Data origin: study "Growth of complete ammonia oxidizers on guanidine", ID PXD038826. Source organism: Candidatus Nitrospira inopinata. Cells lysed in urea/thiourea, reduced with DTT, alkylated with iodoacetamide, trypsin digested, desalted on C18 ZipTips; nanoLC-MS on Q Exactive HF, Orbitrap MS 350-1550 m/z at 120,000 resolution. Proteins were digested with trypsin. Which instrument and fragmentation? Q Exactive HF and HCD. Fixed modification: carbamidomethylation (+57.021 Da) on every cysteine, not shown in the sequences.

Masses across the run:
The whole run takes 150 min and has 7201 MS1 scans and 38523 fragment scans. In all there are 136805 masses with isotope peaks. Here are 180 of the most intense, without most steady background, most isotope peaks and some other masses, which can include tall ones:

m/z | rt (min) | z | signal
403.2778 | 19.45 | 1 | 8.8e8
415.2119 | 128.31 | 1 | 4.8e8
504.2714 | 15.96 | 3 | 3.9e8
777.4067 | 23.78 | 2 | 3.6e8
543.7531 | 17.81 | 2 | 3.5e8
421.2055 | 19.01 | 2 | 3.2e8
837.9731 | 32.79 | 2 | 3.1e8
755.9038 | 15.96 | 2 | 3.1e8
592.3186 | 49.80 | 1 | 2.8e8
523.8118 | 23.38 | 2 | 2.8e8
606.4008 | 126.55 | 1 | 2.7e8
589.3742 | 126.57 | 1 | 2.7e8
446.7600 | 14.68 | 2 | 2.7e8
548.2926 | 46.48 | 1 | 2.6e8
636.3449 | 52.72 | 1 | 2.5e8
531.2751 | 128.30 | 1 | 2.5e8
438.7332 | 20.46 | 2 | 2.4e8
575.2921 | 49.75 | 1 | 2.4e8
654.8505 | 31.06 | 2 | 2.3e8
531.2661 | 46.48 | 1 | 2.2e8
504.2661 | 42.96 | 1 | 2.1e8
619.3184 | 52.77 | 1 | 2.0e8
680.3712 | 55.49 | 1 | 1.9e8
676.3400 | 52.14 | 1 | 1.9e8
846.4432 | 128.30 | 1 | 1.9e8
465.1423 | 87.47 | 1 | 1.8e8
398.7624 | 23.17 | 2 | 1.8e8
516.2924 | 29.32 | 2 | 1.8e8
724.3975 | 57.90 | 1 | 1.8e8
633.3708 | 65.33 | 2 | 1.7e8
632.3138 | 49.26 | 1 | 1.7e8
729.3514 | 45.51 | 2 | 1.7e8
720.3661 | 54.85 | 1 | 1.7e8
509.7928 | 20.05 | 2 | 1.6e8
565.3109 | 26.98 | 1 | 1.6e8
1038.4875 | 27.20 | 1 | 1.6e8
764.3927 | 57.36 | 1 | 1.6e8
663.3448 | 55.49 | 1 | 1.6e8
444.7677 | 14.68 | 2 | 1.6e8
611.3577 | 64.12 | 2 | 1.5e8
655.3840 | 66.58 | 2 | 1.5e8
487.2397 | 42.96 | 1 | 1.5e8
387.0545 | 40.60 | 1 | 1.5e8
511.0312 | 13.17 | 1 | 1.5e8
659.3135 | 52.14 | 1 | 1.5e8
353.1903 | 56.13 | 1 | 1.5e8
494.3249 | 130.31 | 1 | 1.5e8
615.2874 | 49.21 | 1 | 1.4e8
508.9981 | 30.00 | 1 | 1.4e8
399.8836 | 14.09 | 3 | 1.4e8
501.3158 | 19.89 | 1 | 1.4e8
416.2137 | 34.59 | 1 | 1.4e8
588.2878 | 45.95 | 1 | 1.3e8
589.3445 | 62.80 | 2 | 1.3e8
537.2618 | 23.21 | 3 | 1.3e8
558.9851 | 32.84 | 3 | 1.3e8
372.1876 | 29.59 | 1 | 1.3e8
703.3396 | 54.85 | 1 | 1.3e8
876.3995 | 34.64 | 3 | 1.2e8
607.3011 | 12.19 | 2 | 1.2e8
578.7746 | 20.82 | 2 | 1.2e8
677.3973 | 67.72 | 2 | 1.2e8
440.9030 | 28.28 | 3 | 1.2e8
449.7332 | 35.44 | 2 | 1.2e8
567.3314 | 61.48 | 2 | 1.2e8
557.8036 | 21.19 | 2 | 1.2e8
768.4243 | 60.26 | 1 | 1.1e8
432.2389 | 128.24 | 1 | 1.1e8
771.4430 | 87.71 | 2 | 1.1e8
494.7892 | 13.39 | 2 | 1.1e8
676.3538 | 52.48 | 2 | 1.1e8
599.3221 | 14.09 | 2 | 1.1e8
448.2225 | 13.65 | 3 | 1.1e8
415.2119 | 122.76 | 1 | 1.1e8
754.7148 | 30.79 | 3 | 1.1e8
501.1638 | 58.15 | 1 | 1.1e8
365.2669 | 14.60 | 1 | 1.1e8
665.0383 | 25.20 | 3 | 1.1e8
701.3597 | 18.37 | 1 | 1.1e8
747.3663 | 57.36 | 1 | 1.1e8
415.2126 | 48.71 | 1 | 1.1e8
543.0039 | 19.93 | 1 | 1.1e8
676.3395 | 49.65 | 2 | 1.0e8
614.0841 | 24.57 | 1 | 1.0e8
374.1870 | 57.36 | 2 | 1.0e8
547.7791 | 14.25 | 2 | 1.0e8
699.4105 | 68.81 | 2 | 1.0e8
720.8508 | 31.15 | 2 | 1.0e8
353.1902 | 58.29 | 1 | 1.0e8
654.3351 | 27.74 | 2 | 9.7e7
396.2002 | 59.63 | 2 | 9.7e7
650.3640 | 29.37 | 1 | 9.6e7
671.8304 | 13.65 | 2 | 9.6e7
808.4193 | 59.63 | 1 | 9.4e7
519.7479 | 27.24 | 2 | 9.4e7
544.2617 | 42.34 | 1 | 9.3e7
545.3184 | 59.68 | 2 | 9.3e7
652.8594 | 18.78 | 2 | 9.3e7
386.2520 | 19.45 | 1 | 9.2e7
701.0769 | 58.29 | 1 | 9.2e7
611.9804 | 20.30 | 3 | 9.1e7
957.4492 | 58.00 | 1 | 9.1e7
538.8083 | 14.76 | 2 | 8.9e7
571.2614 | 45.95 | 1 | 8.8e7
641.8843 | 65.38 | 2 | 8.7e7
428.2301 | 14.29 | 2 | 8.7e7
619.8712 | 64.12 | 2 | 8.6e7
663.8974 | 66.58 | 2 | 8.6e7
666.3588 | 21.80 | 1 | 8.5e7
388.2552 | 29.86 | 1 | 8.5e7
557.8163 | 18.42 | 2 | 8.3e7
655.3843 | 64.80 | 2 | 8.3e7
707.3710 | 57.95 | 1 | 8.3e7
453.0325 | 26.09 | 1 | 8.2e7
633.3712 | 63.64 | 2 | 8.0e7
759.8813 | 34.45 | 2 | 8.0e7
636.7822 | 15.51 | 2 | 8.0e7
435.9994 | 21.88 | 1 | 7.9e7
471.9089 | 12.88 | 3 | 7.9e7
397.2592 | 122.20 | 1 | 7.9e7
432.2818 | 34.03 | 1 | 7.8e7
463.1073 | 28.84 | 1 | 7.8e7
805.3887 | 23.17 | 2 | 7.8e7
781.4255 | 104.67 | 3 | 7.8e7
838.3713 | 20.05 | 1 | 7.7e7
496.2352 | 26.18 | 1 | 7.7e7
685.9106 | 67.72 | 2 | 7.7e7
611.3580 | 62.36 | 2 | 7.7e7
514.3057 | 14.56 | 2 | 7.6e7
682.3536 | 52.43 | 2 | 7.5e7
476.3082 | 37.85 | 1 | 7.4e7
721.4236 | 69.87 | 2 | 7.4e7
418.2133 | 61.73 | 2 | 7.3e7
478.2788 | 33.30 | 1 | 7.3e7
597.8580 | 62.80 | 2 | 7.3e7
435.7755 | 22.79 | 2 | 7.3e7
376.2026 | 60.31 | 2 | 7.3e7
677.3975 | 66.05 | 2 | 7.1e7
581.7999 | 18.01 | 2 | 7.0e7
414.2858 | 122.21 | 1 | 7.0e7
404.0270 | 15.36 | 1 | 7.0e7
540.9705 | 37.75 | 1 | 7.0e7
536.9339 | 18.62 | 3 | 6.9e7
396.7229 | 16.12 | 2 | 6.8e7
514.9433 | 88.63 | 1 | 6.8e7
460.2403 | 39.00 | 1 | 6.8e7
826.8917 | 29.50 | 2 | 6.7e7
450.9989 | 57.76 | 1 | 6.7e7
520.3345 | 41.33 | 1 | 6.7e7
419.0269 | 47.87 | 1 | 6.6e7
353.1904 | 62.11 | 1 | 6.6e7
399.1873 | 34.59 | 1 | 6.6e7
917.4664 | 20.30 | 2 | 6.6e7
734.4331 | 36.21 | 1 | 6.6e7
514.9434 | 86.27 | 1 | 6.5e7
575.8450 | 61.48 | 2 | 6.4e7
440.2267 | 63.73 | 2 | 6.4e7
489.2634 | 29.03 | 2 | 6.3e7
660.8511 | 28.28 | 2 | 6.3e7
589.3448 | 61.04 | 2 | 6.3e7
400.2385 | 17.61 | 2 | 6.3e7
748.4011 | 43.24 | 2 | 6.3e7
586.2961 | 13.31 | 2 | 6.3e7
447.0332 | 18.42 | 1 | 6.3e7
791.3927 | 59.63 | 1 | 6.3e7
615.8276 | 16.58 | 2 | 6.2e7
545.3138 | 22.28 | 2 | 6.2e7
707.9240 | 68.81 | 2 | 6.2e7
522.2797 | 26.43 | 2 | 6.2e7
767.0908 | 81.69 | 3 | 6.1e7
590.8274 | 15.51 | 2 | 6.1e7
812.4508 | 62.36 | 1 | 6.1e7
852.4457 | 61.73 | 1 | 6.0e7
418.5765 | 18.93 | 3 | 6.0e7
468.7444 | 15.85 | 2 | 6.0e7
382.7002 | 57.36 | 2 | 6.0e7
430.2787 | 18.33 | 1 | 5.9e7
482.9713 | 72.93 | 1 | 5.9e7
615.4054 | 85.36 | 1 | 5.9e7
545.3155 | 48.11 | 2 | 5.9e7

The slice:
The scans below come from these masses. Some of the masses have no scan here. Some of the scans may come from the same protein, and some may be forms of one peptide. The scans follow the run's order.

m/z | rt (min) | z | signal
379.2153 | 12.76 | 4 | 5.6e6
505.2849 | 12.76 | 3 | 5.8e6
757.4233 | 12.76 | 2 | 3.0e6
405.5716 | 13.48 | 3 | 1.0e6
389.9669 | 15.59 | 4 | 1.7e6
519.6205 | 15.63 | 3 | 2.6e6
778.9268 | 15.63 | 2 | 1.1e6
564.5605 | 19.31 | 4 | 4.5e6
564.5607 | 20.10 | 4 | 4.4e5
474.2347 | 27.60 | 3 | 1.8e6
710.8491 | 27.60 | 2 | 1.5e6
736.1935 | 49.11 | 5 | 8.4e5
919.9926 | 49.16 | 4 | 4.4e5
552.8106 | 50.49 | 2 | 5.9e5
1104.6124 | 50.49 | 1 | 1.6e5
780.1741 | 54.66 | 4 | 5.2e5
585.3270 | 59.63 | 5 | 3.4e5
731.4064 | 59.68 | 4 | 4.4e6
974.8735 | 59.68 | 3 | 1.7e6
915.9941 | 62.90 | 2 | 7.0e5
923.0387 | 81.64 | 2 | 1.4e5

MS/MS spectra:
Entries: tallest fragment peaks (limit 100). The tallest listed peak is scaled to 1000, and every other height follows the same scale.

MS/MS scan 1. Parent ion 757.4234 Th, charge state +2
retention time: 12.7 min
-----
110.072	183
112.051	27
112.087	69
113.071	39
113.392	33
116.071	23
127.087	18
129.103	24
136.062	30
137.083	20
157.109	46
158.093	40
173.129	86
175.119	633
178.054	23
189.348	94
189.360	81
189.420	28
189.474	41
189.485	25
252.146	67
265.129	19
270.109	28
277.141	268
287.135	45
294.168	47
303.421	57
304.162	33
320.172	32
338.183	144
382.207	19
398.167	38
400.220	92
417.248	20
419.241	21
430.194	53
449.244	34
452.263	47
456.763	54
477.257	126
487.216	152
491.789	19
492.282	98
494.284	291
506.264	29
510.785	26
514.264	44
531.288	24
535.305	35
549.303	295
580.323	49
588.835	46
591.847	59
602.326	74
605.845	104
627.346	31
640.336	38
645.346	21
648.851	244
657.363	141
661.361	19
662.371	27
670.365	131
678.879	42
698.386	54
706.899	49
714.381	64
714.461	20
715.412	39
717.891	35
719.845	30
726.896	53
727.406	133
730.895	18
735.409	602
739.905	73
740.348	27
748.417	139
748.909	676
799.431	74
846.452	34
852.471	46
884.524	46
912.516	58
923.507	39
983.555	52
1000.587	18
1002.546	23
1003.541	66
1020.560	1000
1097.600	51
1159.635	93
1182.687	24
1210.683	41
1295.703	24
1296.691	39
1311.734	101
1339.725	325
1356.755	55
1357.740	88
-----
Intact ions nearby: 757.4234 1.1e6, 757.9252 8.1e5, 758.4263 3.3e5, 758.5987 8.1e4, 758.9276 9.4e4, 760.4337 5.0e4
Rank 1: TVHRPAHLANLER
Probability: 99%
Ions assigned: 1020.560 (y9), 748.909 (precursor-NH3 2+), 175.119 (y1), 1339.725 (b12), 549.303 (b10 2+), 494.284 (b4), 648.851 (y11-NH3 2+), 110.072 (imm(H)), 338.183 (b3), 657.363 (y11 2+), 748.417 (precursor-H2O 2+), 670.365 (b12 2+), 477.257 (b4-NH3), 605.845 (b11 2+), 1311.734 (a12), 492.282 (b9 2+), 1159.635 (y10-NH3), 400.220 (b7 2+), 173.129 (a2), 799.431 (b7), 602.326 (y5), 112.087 (imm(R-NH3)), 1003.541 (y9-NH3), 912.516 (b8), 698.386 (y6-NH3), 456.763 (b8 2+), 983.555 (b9), 1097.600 (b10), 580.323 (y10-NH3 2+), 706.899 (y12 2+), 294.168 (int HR), 852.471 (y7), 588.835 (y10 2+), 884.524 (a8), 157.109 (y1-H2O), 287.135 (y2-NH3), 514.264 (y4-NH3), 1210.683 (b11), 158.093 (y1-NH3), 923.507 (y8), 715.412 (y6), 1296.691 (y11-NH3), 304.162 (y2), 320.172 (b3-H2O), 662.371 (b6), 510.785 (y9 2+), 531.288 (y4), 1295.703 (y11-H2O), 1182.687 (a11), 1002.546 (y9-H2O), 419.241 (int PAHL), 645.346 (b6-NH3), 417.248 (y3), 661.361 (b12-H2O 2+)

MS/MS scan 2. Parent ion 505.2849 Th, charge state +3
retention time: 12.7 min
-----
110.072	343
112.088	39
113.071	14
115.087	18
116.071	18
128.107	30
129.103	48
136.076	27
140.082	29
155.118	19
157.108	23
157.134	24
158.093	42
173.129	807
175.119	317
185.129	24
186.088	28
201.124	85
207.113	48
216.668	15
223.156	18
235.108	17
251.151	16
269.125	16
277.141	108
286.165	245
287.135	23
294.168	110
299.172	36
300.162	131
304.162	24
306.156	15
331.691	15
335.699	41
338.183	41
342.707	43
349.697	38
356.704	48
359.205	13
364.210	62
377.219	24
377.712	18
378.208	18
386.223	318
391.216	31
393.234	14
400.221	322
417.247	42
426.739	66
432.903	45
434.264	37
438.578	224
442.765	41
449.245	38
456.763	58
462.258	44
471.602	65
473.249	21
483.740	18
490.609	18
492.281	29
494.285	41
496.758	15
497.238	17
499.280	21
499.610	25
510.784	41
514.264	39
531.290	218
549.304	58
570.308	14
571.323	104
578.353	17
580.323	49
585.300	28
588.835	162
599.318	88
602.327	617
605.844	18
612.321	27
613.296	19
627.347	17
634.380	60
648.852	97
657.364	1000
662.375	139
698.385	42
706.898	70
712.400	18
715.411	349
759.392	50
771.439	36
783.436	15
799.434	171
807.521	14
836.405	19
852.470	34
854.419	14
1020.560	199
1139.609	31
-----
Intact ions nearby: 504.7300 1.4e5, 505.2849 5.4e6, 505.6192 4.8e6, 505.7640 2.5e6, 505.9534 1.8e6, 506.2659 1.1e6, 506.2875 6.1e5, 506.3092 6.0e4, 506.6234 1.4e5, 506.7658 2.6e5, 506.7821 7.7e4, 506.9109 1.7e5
The same neutral mass as scan 1, at another charge and at about the same time. Recurring here: scan 1's y5, y6, y7, y9, y9 2+, y10 2+, y11 2+ and y12 2+.
Rank 1: TVHRPAHLANLER
Probability: 99%
Ions assigned: 657.364 (y11 2+), 173.129 (a2), 602.327 (y5), 715.411 (y6), 110.072 (imm(H)), 400.221 (b7 2+), 175.119 (y1), 438.578 (y11 3+), 531.290 (y4), 1020.560 (y9), 799.434 (b7), 588.835 (y10 2+), 662.375 (b6), 294.168 (int HR), 648.852 (y11-NH3 2+), 201.124 (b2), 706.898 (y12 2+), 426.739 (y7 2+), 471.602 (y12 3+), 634.380 (a6), 549.304 (b10 2+), 456.763 (b8 2+), 580.323 (y10-NH3 2+), 462.258 (y8 2+), 158.093 (y1-NH3), 417.247 (y3), 698.385 (y6-NH3), 494.285 (b4), 510.784 (y9 2+), 338.183 (b3), 112.088 (imm(R-NH3)), 514.264 (y4-NH3), 349.697 (y6-NH3 2+), 771.439 (a7), 299.172 (int LAN), 852.470 (y7), 391.216 (b7-H2O 2+), 492.281 (b9 2+), 186.088 (int AN), 585.300 (y5-NH3), 499.610 (precursor-NH3 3+), 185.129 (int LA), 304.162 (y2), 157.134 (int LA-CO), 287.135 (y2-NH3), 157.108 (y1-H2O), 499.280 (precursor-H2O 3+), 223.156 (int HL-CO), 605.844 (b11 2+), 251.151 (int HL), 331.691 (b6 2+), 306.156 (int PAH), 393.234 (int VHR)

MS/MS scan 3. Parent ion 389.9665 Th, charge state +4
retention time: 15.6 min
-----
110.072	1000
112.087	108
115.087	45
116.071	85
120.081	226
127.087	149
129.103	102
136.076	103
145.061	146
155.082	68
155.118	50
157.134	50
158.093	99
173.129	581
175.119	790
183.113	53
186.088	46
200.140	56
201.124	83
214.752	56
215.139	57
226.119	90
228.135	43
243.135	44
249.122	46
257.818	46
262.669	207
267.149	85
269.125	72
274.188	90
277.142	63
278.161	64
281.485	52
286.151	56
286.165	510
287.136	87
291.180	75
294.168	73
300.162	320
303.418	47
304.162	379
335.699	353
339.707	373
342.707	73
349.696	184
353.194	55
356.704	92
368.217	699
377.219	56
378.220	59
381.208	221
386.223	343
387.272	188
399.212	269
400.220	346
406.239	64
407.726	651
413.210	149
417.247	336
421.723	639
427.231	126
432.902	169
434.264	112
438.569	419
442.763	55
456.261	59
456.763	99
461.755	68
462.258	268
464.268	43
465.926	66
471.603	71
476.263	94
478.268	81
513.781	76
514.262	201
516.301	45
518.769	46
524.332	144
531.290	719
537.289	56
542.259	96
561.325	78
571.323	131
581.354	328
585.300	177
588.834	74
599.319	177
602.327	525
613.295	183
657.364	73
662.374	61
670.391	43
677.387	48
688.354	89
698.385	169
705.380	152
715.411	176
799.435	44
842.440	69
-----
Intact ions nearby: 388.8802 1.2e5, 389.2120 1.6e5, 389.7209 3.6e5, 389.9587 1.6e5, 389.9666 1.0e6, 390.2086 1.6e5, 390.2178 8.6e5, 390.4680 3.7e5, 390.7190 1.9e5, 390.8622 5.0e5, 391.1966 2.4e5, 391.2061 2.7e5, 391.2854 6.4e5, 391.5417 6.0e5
Against scan 2, this peptide measures about 43.00 Da heavier. The peaks in common include that scan's y3, y4, y5, y6, y8 2+, y10 2+, y11 2+ and y12 3+. Moved by the same mass, divided by the ion's charge: that scan's b4 to 537.289, b6 to 705.380, b6 2+ to 353.194, b7 to 842.440, b7 2+ to 421.723.
Rank 1: (+43.01)-TVHRPAHLANLER
Probability: 90%
Ions assigned: 110.072 (imm(H)), 175.119 (y1), 531.290 (y4), 421.723 (b7 2+), 602.327 (y5), 304.162 (y2), 400.220 (y3-NH3), 417.247 (y3), 462.258 (y8 2+), 514.262 (y4-NH3), 349.696 (y6-NH3 2+), 585.300 (y5-NH3), 715.411 (y6), 698.385 (y6-NH3), 705.380 (b6), 413.210 (b7-NH3 2+), 145.061 (b1), 112.087 (imm(R-NH3)), 158.093 (y1-NH3), 226.119 (b2-H2O), 688.354 (b6-NH3), 287.136 (y2-NH3), 478.268 (b8 2+), 513.781 (b9 2+), 588.834 (y10 2+), 294.168 (int HR), 657.364 (y11 2+), 471.603 (y12 3+), 842.440 (b7), 215.139 (int LE-CO), 537.289 (b4), 200.140 (int NL-CO), 286.151 (y2-H2O), 353.194 (b6 2+), 281.485 (b7 3+), 677.387 (a6), 186.088 (int AN), 243.135 (int LE), 228.135 (int NL)

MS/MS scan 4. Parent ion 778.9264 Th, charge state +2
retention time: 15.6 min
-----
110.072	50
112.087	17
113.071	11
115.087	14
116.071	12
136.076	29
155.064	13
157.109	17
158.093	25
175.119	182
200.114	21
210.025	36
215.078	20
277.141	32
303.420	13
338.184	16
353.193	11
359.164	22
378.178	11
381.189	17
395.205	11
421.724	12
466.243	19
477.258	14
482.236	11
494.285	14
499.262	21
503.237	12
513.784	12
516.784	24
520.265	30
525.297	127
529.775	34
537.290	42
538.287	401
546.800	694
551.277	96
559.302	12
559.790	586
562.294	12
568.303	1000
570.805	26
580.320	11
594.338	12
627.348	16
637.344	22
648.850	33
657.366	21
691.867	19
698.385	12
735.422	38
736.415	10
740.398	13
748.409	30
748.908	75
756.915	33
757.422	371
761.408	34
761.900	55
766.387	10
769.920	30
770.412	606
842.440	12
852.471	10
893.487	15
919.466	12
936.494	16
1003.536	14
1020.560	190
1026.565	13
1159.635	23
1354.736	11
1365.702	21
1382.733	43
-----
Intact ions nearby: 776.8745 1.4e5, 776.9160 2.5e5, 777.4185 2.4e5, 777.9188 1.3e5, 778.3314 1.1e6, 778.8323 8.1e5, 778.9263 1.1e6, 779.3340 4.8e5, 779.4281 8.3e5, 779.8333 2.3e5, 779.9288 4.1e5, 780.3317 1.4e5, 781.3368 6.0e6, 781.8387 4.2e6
The same neutral mass as scan 3, in a different charge state and at about the same time. Shared peaks include that scan's b4, b6 2+, b7, b7 2+, b9 2+, y1 and y11 2+.
Rank 1: (+43.01)-TVHRPAHLANLER
Probability: 55%
Ions assigned: 770.412 (precursor-NH3 2+), 1020.560 (y9), 175.119 (y1), 110.072 (imm(H)), 1382.733 (b12), 537.290 (b4), 648.850 (y11-NH3 2+), 520.265 (b4-NH3), 769.920 (precursor-H2O 2+), 570.805 (b10 2+), 158.093 (y1-NH3), 1159.635 (y10-NH3), 657.366 (y11 2+), 1365.702 (b12-NH3), 691.867 (b12 2+), 157.109 (y1-H2O), 381.189 (b3), 112.087 (imm(R-NH3)), 627.348 (b11 2+), 1003.536 (y9-NH3), 1026.565 (b9), 421.724 (b7 2+), 842.440 (b7), 698.385 (y6-NH3), 562.294 (b10-NH3 2+), 513.784 (b9 2+), 353.193 (b6 2+), 1354.736 (a12), 580.320 (y10-NH3 2+), 852.471 (y7)

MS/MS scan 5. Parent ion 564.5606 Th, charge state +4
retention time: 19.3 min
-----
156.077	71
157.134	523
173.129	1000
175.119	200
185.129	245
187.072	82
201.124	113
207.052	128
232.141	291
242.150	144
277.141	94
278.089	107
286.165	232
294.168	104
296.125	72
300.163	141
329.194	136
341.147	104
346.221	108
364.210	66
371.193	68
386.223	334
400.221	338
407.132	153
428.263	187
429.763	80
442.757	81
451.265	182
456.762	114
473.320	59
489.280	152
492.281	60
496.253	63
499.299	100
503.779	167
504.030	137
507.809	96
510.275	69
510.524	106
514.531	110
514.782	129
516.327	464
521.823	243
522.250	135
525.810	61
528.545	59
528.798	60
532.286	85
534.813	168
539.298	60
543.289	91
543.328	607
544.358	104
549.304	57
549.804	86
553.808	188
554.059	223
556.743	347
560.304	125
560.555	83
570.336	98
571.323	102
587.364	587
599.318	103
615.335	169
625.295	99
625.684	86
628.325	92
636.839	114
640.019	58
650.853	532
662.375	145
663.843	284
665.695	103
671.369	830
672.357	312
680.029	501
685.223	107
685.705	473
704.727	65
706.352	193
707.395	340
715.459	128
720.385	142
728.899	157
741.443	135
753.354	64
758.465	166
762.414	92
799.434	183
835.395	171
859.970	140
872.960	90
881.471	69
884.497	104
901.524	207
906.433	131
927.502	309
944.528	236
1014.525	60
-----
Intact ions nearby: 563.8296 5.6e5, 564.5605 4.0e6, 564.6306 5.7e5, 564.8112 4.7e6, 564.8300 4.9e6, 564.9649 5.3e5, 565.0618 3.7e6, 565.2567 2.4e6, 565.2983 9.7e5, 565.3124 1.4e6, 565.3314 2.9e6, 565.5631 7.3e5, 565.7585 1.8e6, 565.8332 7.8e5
Compared with scan 2, the neutral mass is about 741.38 Da heavier. The peaks in common include scan 2's b2, b6, b7, b7 2+, b8 2+, b9 2+, b10 2+ and y1. Shifted by that mass, divided by the ion's charge: scan 2's y9 2+ to 881.471 (y15 2+ here), y11 3+ to 685.705 (y17 3+ here).
Rank 1: TVHRPAHLANLERLDK(+43.01)EGR
Probability: 60%
Ions assigned: 173.129 (a2), 685.705 (y17 3+), 400.221 (b7 2+), 672.357 (y11 2+), 232.141 (y2), 663.843 (y11-NH3 2+), 175.119 (y1), 799.434 (b7), 728.899 (y12 2+), 662.375 (b6), 720.385 (y12-NH3 2+), 514.782 (y17 4+ isotope), 560.304 (precursor-NH3 4+), 456.762 (b8 2+), 636.839 (y10 2+), 201.124 (b2), 514.531 (y17 4+), 628.325 (y10-NH3 2+), 872.960 (y15-NH3 2+), 532.286 (y4), 560.555 (precursor-NH3 4+ isotope), 881.471 (y15 2+), 539.298 (y18 4+), 492.281 (b9 2+), 640.019 (y16 3+), 549.304 (b10 2+)

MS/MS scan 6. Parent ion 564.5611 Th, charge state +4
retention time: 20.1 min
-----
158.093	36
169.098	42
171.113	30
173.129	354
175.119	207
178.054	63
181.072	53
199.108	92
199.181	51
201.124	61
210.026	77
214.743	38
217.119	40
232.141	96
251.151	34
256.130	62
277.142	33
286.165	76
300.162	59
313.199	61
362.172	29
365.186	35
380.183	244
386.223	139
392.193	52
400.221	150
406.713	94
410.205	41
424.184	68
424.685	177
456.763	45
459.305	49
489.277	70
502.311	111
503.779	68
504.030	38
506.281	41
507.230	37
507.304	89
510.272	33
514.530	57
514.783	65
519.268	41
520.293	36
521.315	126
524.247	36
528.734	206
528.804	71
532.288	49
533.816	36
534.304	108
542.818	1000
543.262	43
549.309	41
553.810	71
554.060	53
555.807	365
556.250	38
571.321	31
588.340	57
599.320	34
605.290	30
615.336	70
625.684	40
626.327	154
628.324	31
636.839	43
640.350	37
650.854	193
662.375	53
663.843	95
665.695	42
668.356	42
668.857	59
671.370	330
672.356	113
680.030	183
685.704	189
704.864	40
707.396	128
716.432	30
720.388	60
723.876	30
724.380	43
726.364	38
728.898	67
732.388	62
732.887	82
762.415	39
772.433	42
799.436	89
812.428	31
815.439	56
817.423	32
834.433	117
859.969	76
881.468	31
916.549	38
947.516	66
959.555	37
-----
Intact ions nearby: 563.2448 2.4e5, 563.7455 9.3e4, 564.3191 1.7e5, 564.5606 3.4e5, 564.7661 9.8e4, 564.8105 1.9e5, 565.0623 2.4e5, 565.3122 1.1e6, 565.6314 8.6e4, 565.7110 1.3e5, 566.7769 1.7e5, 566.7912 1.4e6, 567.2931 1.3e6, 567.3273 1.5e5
Compared with scan 2, the neutral mass is about 741.38 Da heavier. The peaks in common include that scan's b2, b6, b7, b7 2+, b8 2+, b10 2+ and y1. Shifted by that mass, divided by the ion's charge: that scan's y9 2+ to 881.468 (y15 2+ here), y11 3+ to 685.704 (y17 3+ here).
Rank 1: TVHRPAHLANLERLDK(+43.01)EGR
Probability: 70%
Ions assigned: 173.129 (a2), 175.119 (y1), 685.704 (y17 3+), 400.221 (b7 2+), 672.356 (y11 2+), 232.141 (y2), 663.843 (y11-NH3 2+), 799.436 (b7), 728.898 (y12 2+), 514.783 (y17 4+ isotope), 201.124 (b2), 720.388 (y12-NH3 2+), 514.530 (y17 4+), 662.375 (b6), 532.288 (y4), 456.763 (b8 2+), 636.839 (y10 2+), 549.309 (b10 2+), 158.093 (y1-NH3), 881.468 (y15 2+), 628.324 (y10-NH3 2+)

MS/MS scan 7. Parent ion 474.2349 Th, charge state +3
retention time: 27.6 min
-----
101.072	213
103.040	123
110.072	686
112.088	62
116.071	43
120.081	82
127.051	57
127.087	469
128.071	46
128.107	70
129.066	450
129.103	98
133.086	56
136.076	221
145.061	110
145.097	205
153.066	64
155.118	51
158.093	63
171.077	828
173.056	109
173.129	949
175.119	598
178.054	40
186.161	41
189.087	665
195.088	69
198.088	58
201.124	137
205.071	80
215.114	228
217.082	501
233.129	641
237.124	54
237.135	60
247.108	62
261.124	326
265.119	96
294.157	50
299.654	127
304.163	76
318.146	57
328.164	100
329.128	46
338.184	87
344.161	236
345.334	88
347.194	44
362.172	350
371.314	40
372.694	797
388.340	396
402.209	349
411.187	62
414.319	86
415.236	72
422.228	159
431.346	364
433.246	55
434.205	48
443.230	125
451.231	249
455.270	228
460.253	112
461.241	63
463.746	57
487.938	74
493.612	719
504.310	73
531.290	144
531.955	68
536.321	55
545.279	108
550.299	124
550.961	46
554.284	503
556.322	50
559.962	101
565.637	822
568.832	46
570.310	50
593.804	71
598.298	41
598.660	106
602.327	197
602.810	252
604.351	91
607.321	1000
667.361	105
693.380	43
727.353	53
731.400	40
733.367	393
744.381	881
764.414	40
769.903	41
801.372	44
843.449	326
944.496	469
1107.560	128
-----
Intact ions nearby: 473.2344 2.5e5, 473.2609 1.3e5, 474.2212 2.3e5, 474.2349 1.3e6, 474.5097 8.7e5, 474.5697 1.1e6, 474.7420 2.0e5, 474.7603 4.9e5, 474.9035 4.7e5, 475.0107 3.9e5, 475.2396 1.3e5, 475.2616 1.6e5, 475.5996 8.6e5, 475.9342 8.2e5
Rank 1: TDPYTVHGVFER
Probability: 99%
Ions assigned: 607.321 (y5), 744.381 (y6), 372.694 (y6 2+), 110.072 (imm(H)), 189.087 (a2), 175.119 (y1), 554.284 (y9 2+), 217.082 (b2), 944.496 (y8), 362.172 (int PYT), 402.209 (y10 3+), 843.449 (y7), 602.810 (y10 2+), 451.231 (y3), 344.161 (int PYT-H2O), 136.076 (imm(Y)), 422.228 (y7 2+), 1107.560 (y9), 550.299 (y4), 545.279 (y9-H2O 2+), 338.184 (int TVH), 120.081 (imm(F)), 304.163 (y2), 593.804 (y10-H2O 2+), 158.093 (y1-NH3), 461.241 (int PYTV), 112.088 (imm(R-NH3)), 463.746 (y8-H2O 2+), 727.353 (y6-NH3), 294.157 (int VHG), 434.205 (y3-NH3), 598.298 (int PYTVH)

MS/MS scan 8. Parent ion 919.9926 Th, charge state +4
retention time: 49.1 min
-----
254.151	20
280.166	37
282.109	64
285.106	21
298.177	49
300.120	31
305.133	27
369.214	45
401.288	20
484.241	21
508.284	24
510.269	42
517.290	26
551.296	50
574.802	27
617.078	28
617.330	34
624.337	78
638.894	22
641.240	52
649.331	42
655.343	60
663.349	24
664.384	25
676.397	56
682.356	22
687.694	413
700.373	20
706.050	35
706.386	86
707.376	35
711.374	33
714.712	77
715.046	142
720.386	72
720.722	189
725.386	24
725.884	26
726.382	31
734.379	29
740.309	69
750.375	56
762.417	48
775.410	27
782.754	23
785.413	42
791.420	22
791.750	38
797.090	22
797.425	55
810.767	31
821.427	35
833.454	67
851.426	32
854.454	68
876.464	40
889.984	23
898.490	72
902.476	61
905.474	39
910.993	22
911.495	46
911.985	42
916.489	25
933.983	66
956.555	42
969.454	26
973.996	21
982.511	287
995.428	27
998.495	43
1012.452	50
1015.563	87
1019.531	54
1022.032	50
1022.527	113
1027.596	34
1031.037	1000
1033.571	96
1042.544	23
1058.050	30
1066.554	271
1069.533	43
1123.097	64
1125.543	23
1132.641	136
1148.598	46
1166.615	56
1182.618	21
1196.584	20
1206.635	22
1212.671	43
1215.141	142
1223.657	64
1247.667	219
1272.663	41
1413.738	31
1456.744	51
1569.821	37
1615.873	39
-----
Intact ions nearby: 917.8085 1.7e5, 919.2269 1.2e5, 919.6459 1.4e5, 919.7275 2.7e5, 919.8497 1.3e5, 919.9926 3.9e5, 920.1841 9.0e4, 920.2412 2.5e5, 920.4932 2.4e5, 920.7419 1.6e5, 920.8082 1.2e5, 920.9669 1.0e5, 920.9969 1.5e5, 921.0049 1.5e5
Rank 1: VPSVHELASLVDPSIAPPGPTLREGHPFTNVQSAR as its M+1 isotope
Probability: 90%
Ions assigned: 1031.037 (y19 2+), 687.694 (y19 3+), 1066.554 (y20 2+), 1247.667 (b12), 1215.141 (y23 2+), 1132.641 (b11), 1022.527 (y19-NH3 2+), 1033.571 (b10), 1015.563 (b10-H2O), 624.337 (b12 2+), 833.454 (b8), 933.983 (y17 2+), 282.109 (int DPS-H2O), 1123.097 (y21 2+), 1223.657 (b24-NH3 2+), 902.476 (b9-H2O), 655.343 (y18 3+), 1166.615 (y22 2+), 797.425 (y14-H2O 2+), 1019.531 (y9), 1022.032 (y19-H2O 2+), 298.177 (int PSI), 762.417 (b7), 369.214 (int PSIA), 510.269 (y9 2+), 649.331 (b6), 1272.663 (y24 2+), 1615.873 (b16), 280.166 (int PSI-H2O), 1569.821 (y30-H2O 2+), 707.376 (b14-H2O 2+), 711.374 (y20 3+), 300.120 (int DPS), 1413.738 (b14-H2O), 1058.050 (y20-NH3 2+), 775.410 (y7), 517.290 (b10 2+), 508.284 (b10-H2O 2+), 663.349 (int PSVHEL), 1206.635 (y23-NH3 2+), 973.996 (y18-NH3 2+), 1196.584 (y11-NH3)

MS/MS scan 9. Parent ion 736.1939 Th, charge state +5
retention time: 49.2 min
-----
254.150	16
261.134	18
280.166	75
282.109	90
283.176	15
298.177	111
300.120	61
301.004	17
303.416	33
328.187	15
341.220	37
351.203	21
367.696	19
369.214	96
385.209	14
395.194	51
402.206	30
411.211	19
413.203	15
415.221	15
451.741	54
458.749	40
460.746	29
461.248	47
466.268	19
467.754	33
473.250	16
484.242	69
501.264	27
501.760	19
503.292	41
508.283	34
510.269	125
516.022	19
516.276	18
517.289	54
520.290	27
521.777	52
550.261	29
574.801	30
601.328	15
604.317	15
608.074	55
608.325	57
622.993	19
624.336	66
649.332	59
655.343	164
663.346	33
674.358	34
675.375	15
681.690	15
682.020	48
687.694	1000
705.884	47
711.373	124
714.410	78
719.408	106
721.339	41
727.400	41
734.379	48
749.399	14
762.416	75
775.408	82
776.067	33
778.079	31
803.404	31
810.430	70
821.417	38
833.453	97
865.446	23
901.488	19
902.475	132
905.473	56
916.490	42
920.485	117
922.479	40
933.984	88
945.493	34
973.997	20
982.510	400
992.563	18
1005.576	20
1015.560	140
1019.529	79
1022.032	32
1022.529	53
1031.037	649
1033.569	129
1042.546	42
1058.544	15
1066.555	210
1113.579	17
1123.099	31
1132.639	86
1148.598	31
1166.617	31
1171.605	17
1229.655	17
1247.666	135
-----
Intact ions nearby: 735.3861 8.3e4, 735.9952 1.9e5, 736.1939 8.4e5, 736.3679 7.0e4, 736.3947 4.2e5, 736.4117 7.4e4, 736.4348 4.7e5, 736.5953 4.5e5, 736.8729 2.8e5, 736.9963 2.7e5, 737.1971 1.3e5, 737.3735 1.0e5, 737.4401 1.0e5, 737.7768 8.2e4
Rank 1: VPSVHELASLVDPSIAPPGPTLREGHPFTNVQSAR as its M+1 isotope
Probability: 99%
Ions assigned: 687.694 (y19 3+), 1031.037 (y19 2+), 1066.555 (y20 2+), 655.343 (y18 3+), 1015.560 (b10-H2O), 1247.666 (b12), 902.475 (b9-H2O), 1033.569 (b10), 510.269 (y9 2+), 711.373 (y20 3+), 920.485 (b9), 298.177 (int PSI), 833.453 (b8), 369.214 (int PSIA), 282.109 (int DPS-H2O), 1132.639 (b11), 775.408 (y7), 1019.529 (y9), 762.416 (b7), 280.166 (int PSI-H2O), 810.430 (y23 3+), 624.336 (b12 2+), 300.120 (int DPS), 649.332 (b6), 451.741 (b9-H2O 2+), 517.289 (b10 2+), 1022.529 (y19-NH3 2+), 461.248 (y4), 922.479 (y8), 674.358 (y6), 508.283 (b10-H2O 2+), 663.346 (int PSVHEL), 1022.032 (y19-H2O 2+), 1123.099 (y21 2+), 778.079 (y22 3+), 1166.617 (y22 2+), 550.261 (int PSVHE), 460.746 (b9 2+), 501.264 (y9-H2O 2+), 520.290 (b5), 973.997 (y18-NH3 2+), 1005.576 (a10), 466.268 (int PSIAP), 622.993 (y17 3+), 501.760 (y9-NH3 2+), 1229.655 (b12-H2O), 415.221 (int SLVD), 413.203 (int DPSI), 328.187 (int LVD)

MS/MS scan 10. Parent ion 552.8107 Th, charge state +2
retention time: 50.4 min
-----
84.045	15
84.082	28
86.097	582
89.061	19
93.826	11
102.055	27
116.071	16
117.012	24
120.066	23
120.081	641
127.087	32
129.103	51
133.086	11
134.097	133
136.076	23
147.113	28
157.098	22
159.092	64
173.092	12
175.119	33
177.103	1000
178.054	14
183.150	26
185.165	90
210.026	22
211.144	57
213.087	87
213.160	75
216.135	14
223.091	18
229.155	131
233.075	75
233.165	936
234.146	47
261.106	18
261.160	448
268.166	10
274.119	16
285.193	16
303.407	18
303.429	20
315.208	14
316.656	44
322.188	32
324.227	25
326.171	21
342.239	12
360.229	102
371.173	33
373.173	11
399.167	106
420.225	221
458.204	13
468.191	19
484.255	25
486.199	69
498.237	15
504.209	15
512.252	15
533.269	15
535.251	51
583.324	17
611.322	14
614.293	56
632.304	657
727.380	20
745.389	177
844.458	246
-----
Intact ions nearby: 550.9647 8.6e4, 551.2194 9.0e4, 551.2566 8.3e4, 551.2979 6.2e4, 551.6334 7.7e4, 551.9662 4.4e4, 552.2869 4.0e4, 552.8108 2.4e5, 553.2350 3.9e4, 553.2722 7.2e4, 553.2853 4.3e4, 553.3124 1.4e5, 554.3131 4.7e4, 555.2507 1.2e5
Rank 1: FIVLPDWSK
Probability: 99%
Ions assigned: 233.165 (a2), 632.304 (y5), 120.081 (imm(F)), 86.097 (imm(L/I)), 261.160 (b2), 844.458 (y7), 420.225 (y3), 745.389 (y6), 399.167 (int PDW), 360.229 (b3), 185.165 (int IV-CO), 213.087 (int PD), 213.160 (int IV), 486.199 (int PDWS), 159.092 (imm(W)), 211.144 (int LP), 614.293 (y5-H2O), 535.251 (y4), 129.103 (y1-H2O), 234.146 (y2), 316.656 (y5 2+), 84.082 (imm(K-NH3)), 147.113 (y1), 183.150 (int LP-CO), 326.171 (int LPD), 727.380 (y6-H2O), 274.119 (int WS), 512.252 (int LPDW), 216.135 (y2-H2O)

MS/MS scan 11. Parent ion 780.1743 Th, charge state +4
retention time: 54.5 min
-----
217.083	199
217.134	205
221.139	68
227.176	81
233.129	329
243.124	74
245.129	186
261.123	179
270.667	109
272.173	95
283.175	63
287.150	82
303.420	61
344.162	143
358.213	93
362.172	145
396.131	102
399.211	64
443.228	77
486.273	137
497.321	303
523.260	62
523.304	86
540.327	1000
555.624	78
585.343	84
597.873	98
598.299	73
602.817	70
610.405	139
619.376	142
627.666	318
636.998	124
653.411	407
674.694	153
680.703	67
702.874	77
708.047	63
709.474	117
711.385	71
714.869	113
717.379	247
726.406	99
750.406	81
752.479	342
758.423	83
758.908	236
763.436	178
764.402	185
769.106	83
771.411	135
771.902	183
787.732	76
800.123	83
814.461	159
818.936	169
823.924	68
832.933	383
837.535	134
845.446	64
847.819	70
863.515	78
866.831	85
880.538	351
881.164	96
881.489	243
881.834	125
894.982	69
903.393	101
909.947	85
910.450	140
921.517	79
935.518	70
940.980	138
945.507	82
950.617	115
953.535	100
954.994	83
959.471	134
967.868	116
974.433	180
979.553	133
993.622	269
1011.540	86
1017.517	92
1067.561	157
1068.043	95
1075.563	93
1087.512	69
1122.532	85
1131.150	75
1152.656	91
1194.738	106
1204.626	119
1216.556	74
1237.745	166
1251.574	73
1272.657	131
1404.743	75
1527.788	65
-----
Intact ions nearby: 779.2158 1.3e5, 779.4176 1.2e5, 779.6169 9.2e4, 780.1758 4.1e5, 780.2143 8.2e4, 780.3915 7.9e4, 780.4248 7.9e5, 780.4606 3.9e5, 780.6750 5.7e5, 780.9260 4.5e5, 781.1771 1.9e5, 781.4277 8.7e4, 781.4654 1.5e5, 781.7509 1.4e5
Rank 1: TDPYTVHGVFERIEVHPFLQVLPK(+43.01)PR
Probability: 40%
Ions assigned: 540.327 (y4), 653.411 (y5), 880.538 (y7), 752.479 (y6), 497.321 (y8 2+), 993.622 (y8), 217.083 (b2), 1237.745 (y10), 814.461 (y20 3+), 362.172 (int PYT), 344.162 (int PYT-H2O), 619.376 (y10 2+), 486.273 (int PFLQ), 967.868 (y24 3+), 270.667 (y4 2+), 881.164 (y22 3+), 272.173 (y2), 358.213 (int PFL), 1152.656 (y19 2+), 523.304 (y4-NH3), 585.343 (int PFLQV), 863.515 (y7-NH3), 598.299 (int PYTVH), 935.518 (y23 3+)

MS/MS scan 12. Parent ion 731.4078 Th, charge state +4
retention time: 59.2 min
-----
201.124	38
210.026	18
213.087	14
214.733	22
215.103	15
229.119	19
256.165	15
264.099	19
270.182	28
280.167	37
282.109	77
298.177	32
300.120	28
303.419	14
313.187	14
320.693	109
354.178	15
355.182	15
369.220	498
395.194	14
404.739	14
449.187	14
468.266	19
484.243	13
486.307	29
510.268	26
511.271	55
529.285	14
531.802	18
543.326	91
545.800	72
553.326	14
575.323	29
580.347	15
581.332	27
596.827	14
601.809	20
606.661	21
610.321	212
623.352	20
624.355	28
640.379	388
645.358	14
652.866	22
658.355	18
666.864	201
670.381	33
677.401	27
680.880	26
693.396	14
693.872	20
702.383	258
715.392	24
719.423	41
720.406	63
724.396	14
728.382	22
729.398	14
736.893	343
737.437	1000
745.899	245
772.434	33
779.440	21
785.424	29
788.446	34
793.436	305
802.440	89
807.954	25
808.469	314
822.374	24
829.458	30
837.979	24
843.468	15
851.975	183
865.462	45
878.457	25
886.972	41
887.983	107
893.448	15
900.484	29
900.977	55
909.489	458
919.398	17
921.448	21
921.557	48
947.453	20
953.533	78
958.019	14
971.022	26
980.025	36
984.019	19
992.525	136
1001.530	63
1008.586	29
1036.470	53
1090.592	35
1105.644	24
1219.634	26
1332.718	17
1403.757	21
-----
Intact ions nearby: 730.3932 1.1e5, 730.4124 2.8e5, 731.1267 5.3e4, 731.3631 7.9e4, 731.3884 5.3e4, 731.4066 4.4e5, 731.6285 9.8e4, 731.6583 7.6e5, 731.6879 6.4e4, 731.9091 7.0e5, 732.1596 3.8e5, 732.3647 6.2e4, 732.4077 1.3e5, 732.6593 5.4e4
Rank 1: K(+43.01)GWRVPSVHELASLVDPSIAPPGPTLR
Probability: 80%
Other candidates: (+43.01)-KGWRVPSVHELASLVDPSIAPPGPTLR (prob. 5%)
Ions assigned under the best match: 737.437 (y7), 369.220 (y7 2+), 909.489 (b16 2+), 640.379 (y6), 736.893 (b13-H2O 2+), 808.469 (y8), 793.436 (b14-H2O 2+), 702.383 (b12 2+), 745.899 (b13 2+), 610.321 (b10 2+), 666.864 (b11 2+), 851.975 (b15 2+), 992.525 (b18-H2O 2+), 320.693 (y6 2+), 543.326 (y5), 802.440 (b14 2+), 953.533 (b8), 282.109 (int DPS-H2O), 545.800 (b9 2+), 1001.530 (b18 2+), 720.406 (y7-NH3), 900.977 (b16-NH3 2+), 921.557 (y9), 719.423 (y7-H2O), 201.124 (int SL), 280.167 (int PSI-H2O), 1090.592 (b9), 670.381 (b5), 298.177 (int PSI), 486.307 (y4), 900.484 (b16-H2O 2+), 1008.586 (y10), 300.120 (int DPS), 1219.634 (b10), 1105.644 (y11), 1403.757 (b12), 606.661 (b16 3+), 601.809 (b10-NH3 2+), 693.872 (b12-NH3 2+), 623.352 (y6-NH3), 468.266 (b8-H2O 2+), 658.355 (b11-NH3 2+), 1332.718 (b11), 843.468 (b15-NH3 2+), 215.103 (int VD), 729.398 (b20 3+), 213.087 (int DP), 553.326 (y11 2+), 404.739 (y8 2+), 958.019 (b17 2+)

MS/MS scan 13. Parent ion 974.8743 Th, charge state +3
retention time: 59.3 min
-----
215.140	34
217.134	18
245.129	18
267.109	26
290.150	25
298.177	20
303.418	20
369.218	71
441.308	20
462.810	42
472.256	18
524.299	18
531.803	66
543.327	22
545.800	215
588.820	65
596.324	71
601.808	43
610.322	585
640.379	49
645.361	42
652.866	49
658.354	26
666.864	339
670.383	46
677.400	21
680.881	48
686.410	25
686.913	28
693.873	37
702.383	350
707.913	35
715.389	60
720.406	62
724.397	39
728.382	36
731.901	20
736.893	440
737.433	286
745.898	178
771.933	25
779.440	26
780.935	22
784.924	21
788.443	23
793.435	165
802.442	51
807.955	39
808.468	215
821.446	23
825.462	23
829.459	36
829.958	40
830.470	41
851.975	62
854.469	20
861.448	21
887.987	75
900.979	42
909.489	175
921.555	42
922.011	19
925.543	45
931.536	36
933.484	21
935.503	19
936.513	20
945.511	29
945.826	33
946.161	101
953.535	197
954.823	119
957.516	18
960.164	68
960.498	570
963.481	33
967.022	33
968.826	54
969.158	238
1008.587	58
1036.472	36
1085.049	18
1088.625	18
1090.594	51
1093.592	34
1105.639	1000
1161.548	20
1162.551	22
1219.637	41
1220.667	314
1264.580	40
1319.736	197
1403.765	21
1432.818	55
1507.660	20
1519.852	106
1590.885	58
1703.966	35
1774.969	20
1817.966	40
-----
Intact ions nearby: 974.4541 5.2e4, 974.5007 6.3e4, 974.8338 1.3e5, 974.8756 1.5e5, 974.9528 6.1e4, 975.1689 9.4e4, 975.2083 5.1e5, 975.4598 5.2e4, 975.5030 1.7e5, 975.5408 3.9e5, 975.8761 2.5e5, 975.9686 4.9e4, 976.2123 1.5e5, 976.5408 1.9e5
Rank 1: K(+43.01)GWRVPSVHELASLVDPSIAPPGPTLR
Probability: 85%
Other candidates: (+43.01)-KGWRVPSVHELASLVDPSIAPPGPTLR (prob. 5%)
Ions assigned under the best match: 1105.639 (y11), 610.322 (b10 2+), 736.893 (b13-H2O 2+), 702.383 (b12 2+), 666.864 (b11 2+), 1220.667 (y12), 737.433 (y7), 545.800 (b9 2+), 808.468 (y8), 953.535 (b8), 1319.736 (y13), 745.898 (b13 2+), 909.489 (b16 2+), 793.435 (b14-H2O 2+), 1519.852 (y15), 369.218 (y7 2+), 720.406 (y7-NH3), 851.975 (b15 2+), 1590.885 (y16), 1008.587 (y10), 1432.818 (y14), 1090.594 (b9), 802.442 (b14 2+), 640.379 (y6), 670.383 (b5), 925.543 (a8), 601.808 (b10-NH3 2+), 900.979 (b16-NH3 2+), 921.555 (y9), 1219.637 (b10), 1817.966 (b16), 693.873 (b12-NH3 2+), 1703.966 (y17), 707.913 (y14-H2O 2+), 215.140 (int TL), 1093.592 (b20 2+), 267.109 (int HE), 658.354 (b11-NH3 2+), 543.327 (y5), 1403.765 (b12), 854.469 (b7), 298.177 (int PSI), 936.513 (b8-NH3)

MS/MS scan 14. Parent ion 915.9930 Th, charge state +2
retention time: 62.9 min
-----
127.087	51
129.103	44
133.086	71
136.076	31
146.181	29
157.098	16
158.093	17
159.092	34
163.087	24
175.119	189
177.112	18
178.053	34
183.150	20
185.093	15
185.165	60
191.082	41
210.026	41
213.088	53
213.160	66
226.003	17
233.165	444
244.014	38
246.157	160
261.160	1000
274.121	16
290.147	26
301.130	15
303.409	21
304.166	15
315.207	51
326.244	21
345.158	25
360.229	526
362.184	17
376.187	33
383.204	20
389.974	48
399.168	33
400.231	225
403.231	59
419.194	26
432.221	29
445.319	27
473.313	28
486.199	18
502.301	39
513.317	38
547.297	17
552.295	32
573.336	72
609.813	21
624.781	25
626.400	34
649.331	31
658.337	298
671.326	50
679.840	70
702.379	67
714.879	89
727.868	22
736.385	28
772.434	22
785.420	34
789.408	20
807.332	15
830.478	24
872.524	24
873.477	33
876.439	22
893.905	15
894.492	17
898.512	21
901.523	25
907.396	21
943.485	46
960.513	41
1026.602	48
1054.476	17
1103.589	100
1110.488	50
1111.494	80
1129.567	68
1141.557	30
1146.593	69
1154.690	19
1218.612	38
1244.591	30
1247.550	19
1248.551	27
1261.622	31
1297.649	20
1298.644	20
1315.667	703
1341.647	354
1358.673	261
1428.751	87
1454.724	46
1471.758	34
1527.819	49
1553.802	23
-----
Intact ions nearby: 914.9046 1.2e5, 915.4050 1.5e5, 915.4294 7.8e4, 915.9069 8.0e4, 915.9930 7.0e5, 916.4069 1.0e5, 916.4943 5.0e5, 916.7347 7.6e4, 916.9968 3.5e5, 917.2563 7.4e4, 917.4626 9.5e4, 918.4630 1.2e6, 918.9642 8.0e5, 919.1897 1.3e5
Against scan 10, this peptide measures about 726.36 Da heavier. Shared peaks include that scan's b2 and b3. Shifted by that mass: that scan's y1 to 873.477 (y7 here), y2 to 960.513 (y8 here), y3 to 1146.593 (y9 here), y4 to 1261.622 (y10 here), y5 to 1358.673 (y11 here).
Rank 1: FIVLPDWSK(+43.01)EAVLDR
Probability: 80%
Ions assigned: 261.160 (b2), 360.229 (b3), 233.165 (a2), 1341.647 (y11-NH3), 1358.673 (y11), 175.119 (y1), 714.879 (b12 2+), 1428.751 (b12), 573.336 (y5), 679.840 (y11 2+), 1146.593 (y9), 1129.567 (y9-NH3), 702.379 (y6), 213.160 (int IV), 185.165 (int IV-CO), 403.231 (y3), 213.088 (int PD), 671.326 (y11-NH3 2+), 1454.724 (y12-NH3), 943.485 (y8-NH3), 960.513 (y8), 502.301 (y4), 159.092 (imm(W)), 1471.758 (y12), 873.477 (y7), 399.168 (int PDW), 1261.622 (y10), 1244.591 (y10-NH3), 736.385 (y12 2+), 473.313 (b4), 445.319 (a4), 290.147 (y2), 1553.802 (y13-NH3), 727.868 (y12-NH3 2+), 326.244 (int IVL), 486.199 (int PDWS), 158.093 (y1-NH3), 274.121 (int WS), 185.093 (int PD-CO)

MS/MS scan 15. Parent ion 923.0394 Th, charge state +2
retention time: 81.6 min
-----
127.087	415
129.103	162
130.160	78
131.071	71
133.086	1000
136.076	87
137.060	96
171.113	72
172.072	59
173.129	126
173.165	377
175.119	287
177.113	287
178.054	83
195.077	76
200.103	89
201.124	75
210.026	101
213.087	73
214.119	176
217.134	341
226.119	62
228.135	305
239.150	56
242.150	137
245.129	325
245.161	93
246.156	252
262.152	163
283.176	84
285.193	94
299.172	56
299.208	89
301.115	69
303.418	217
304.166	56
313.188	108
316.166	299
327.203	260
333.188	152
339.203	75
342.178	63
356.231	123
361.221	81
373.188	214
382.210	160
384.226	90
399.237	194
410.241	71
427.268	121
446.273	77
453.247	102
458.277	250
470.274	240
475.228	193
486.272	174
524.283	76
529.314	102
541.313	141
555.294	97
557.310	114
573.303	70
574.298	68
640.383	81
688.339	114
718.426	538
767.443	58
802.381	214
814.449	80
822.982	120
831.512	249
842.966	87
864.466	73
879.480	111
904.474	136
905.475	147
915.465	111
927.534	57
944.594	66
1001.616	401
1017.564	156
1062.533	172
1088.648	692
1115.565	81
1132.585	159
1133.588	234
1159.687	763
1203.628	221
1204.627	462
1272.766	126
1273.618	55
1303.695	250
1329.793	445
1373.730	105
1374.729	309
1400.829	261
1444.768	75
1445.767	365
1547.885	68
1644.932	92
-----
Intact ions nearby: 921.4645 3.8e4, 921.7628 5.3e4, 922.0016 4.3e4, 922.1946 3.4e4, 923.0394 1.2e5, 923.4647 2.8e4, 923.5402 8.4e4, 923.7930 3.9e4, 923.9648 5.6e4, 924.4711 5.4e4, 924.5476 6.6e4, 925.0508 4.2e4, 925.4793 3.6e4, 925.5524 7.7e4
Rank 1: SIPFAGLASGLLPFLVSR
Probability: 99%
Ions assigned: 1159.687 (y11), 1088.648 (y10), 718.426 (y6), 1329.793 (y13), 1001.616 (y9), 316.166 (int PFA), 175.119 (y1), 1400.829 (y14), 831.512 (y7), 373.188 (int PFAG), 486.272 (int PFAGL), 262.152 (y2), 242.150 (int AGL), 1272.766 (y12), 173.129 (a2), 822.982 (y16 2+), 557.310 (int PFAGLA), 313.188 (int AGLA), 555.294 (b6-H2O), 361.221 (y3), 201.124 (b2), 573.303 (b6), 1547.885 (y15), 944.594 (y8)

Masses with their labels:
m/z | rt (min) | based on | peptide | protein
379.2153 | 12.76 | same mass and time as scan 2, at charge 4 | TVHRPAHLANLER | yciI
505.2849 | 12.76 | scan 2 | TVHRPAHLANLER | yciI
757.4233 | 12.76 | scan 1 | TVHRPAHLANLER | yciI
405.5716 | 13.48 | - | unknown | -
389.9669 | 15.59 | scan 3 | (+43.01)-TVHRPAHLANLER | yciI
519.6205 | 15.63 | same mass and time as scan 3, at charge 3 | (+43.01)-TVHRPAHLANLER | yciI
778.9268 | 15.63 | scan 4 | (+43.01)-TVHRPAHLANLER (uncertain) | yciI, if the peptide is right
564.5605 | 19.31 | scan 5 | TVHRPAHLANLERLDK(+43.01)EGR (uncertain) | yciI, if the peptide is right
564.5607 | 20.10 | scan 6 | TVHRPAHLANLERLDK(+43.01)EGR (uncertain) | yciI, if the peptide is right
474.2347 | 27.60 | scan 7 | TDPYTVHGVFER | yciI
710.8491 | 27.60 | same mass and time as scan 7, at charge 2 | TDPYTVHGVFER | yciI
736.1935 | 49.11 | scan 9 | VPSVHELASLVDPSIAPPGPTLREGHPFTNVQSAR as its M+1 isotope | Lcl C-terminal domain-containing protein (A0A0S4KRZ4)
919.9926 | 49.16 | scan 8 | VPSVHELASLVDPSIAPPGPTLREGHPFTNVQSAR as its M+1 isotope | Lcl C-terminal domain-containing protein (A0A0S4KRZ4)
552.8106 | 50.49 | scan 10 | FIVLPDWSK | Lcl C-terminal domain-containing protein (A0A0S4KRZ4)
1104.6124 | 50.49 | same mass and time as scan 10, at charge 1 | FIVLPDWSK | Lcl C-terminal domain-containing protein (A0A0S4KRZ4)
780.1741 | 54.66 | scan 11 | TDPYTVHGVFERIEVHPFLQVLPK(+43.01)PR (only a guess) | yciI, if the peptide is right
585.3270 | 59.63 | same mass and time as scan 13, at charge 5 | K(+43.01)GWRVPSVHELASLVDPSIAPPGPTLR (site uncertain) | Lcl C-terminal domain-containing protein (A0A0S4KRZ4)
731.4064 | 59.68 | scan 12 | K(+43.01)GWRVPSVHELASLVDPSIAPPGPTLR (site uncertain) | Lcl C-terminal domain-containing protein (A0A0S4KRZ4)
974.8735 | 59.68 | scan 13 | K(+43.01)GWRVPSVHELASLVDPSIAPPGPTLR (site uncertain) | Lcl C-terminal domain-containing protein (A0A0S4KRZ4)
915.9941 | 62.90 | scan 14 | FIVLPDWSK(+43.01)EAVLDR (uncertain) | Lcl C-terminal domain-containing protein (A0A0S4KRZ4), if the peptide is right
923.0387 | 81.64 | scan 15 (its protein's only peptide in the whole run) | SIPFAGLASGLLPFLVSR | dop (rests on one peptide)

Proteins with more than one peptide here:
- Scans 1, 2, 3 and 7: 2 peptides of Protein YciI (yciI, A0A0S4KTU2, Candidatus Nitrospira). These scans cover residues 18-30 and 67-78 of its 92 residues. Scans 4, 5, 6 and 11 may belong here too.
- Scans 8, 9, 10, 12 and 13: 3 peptides of Lcl C-terminal domain-containing protein (NITINOP_0132, A0A0S4KRZ4, Candidatus Nitrospira). These scans cover residues 52-60 and 99-137 of its 189 residues. Scan 14 may belong here too.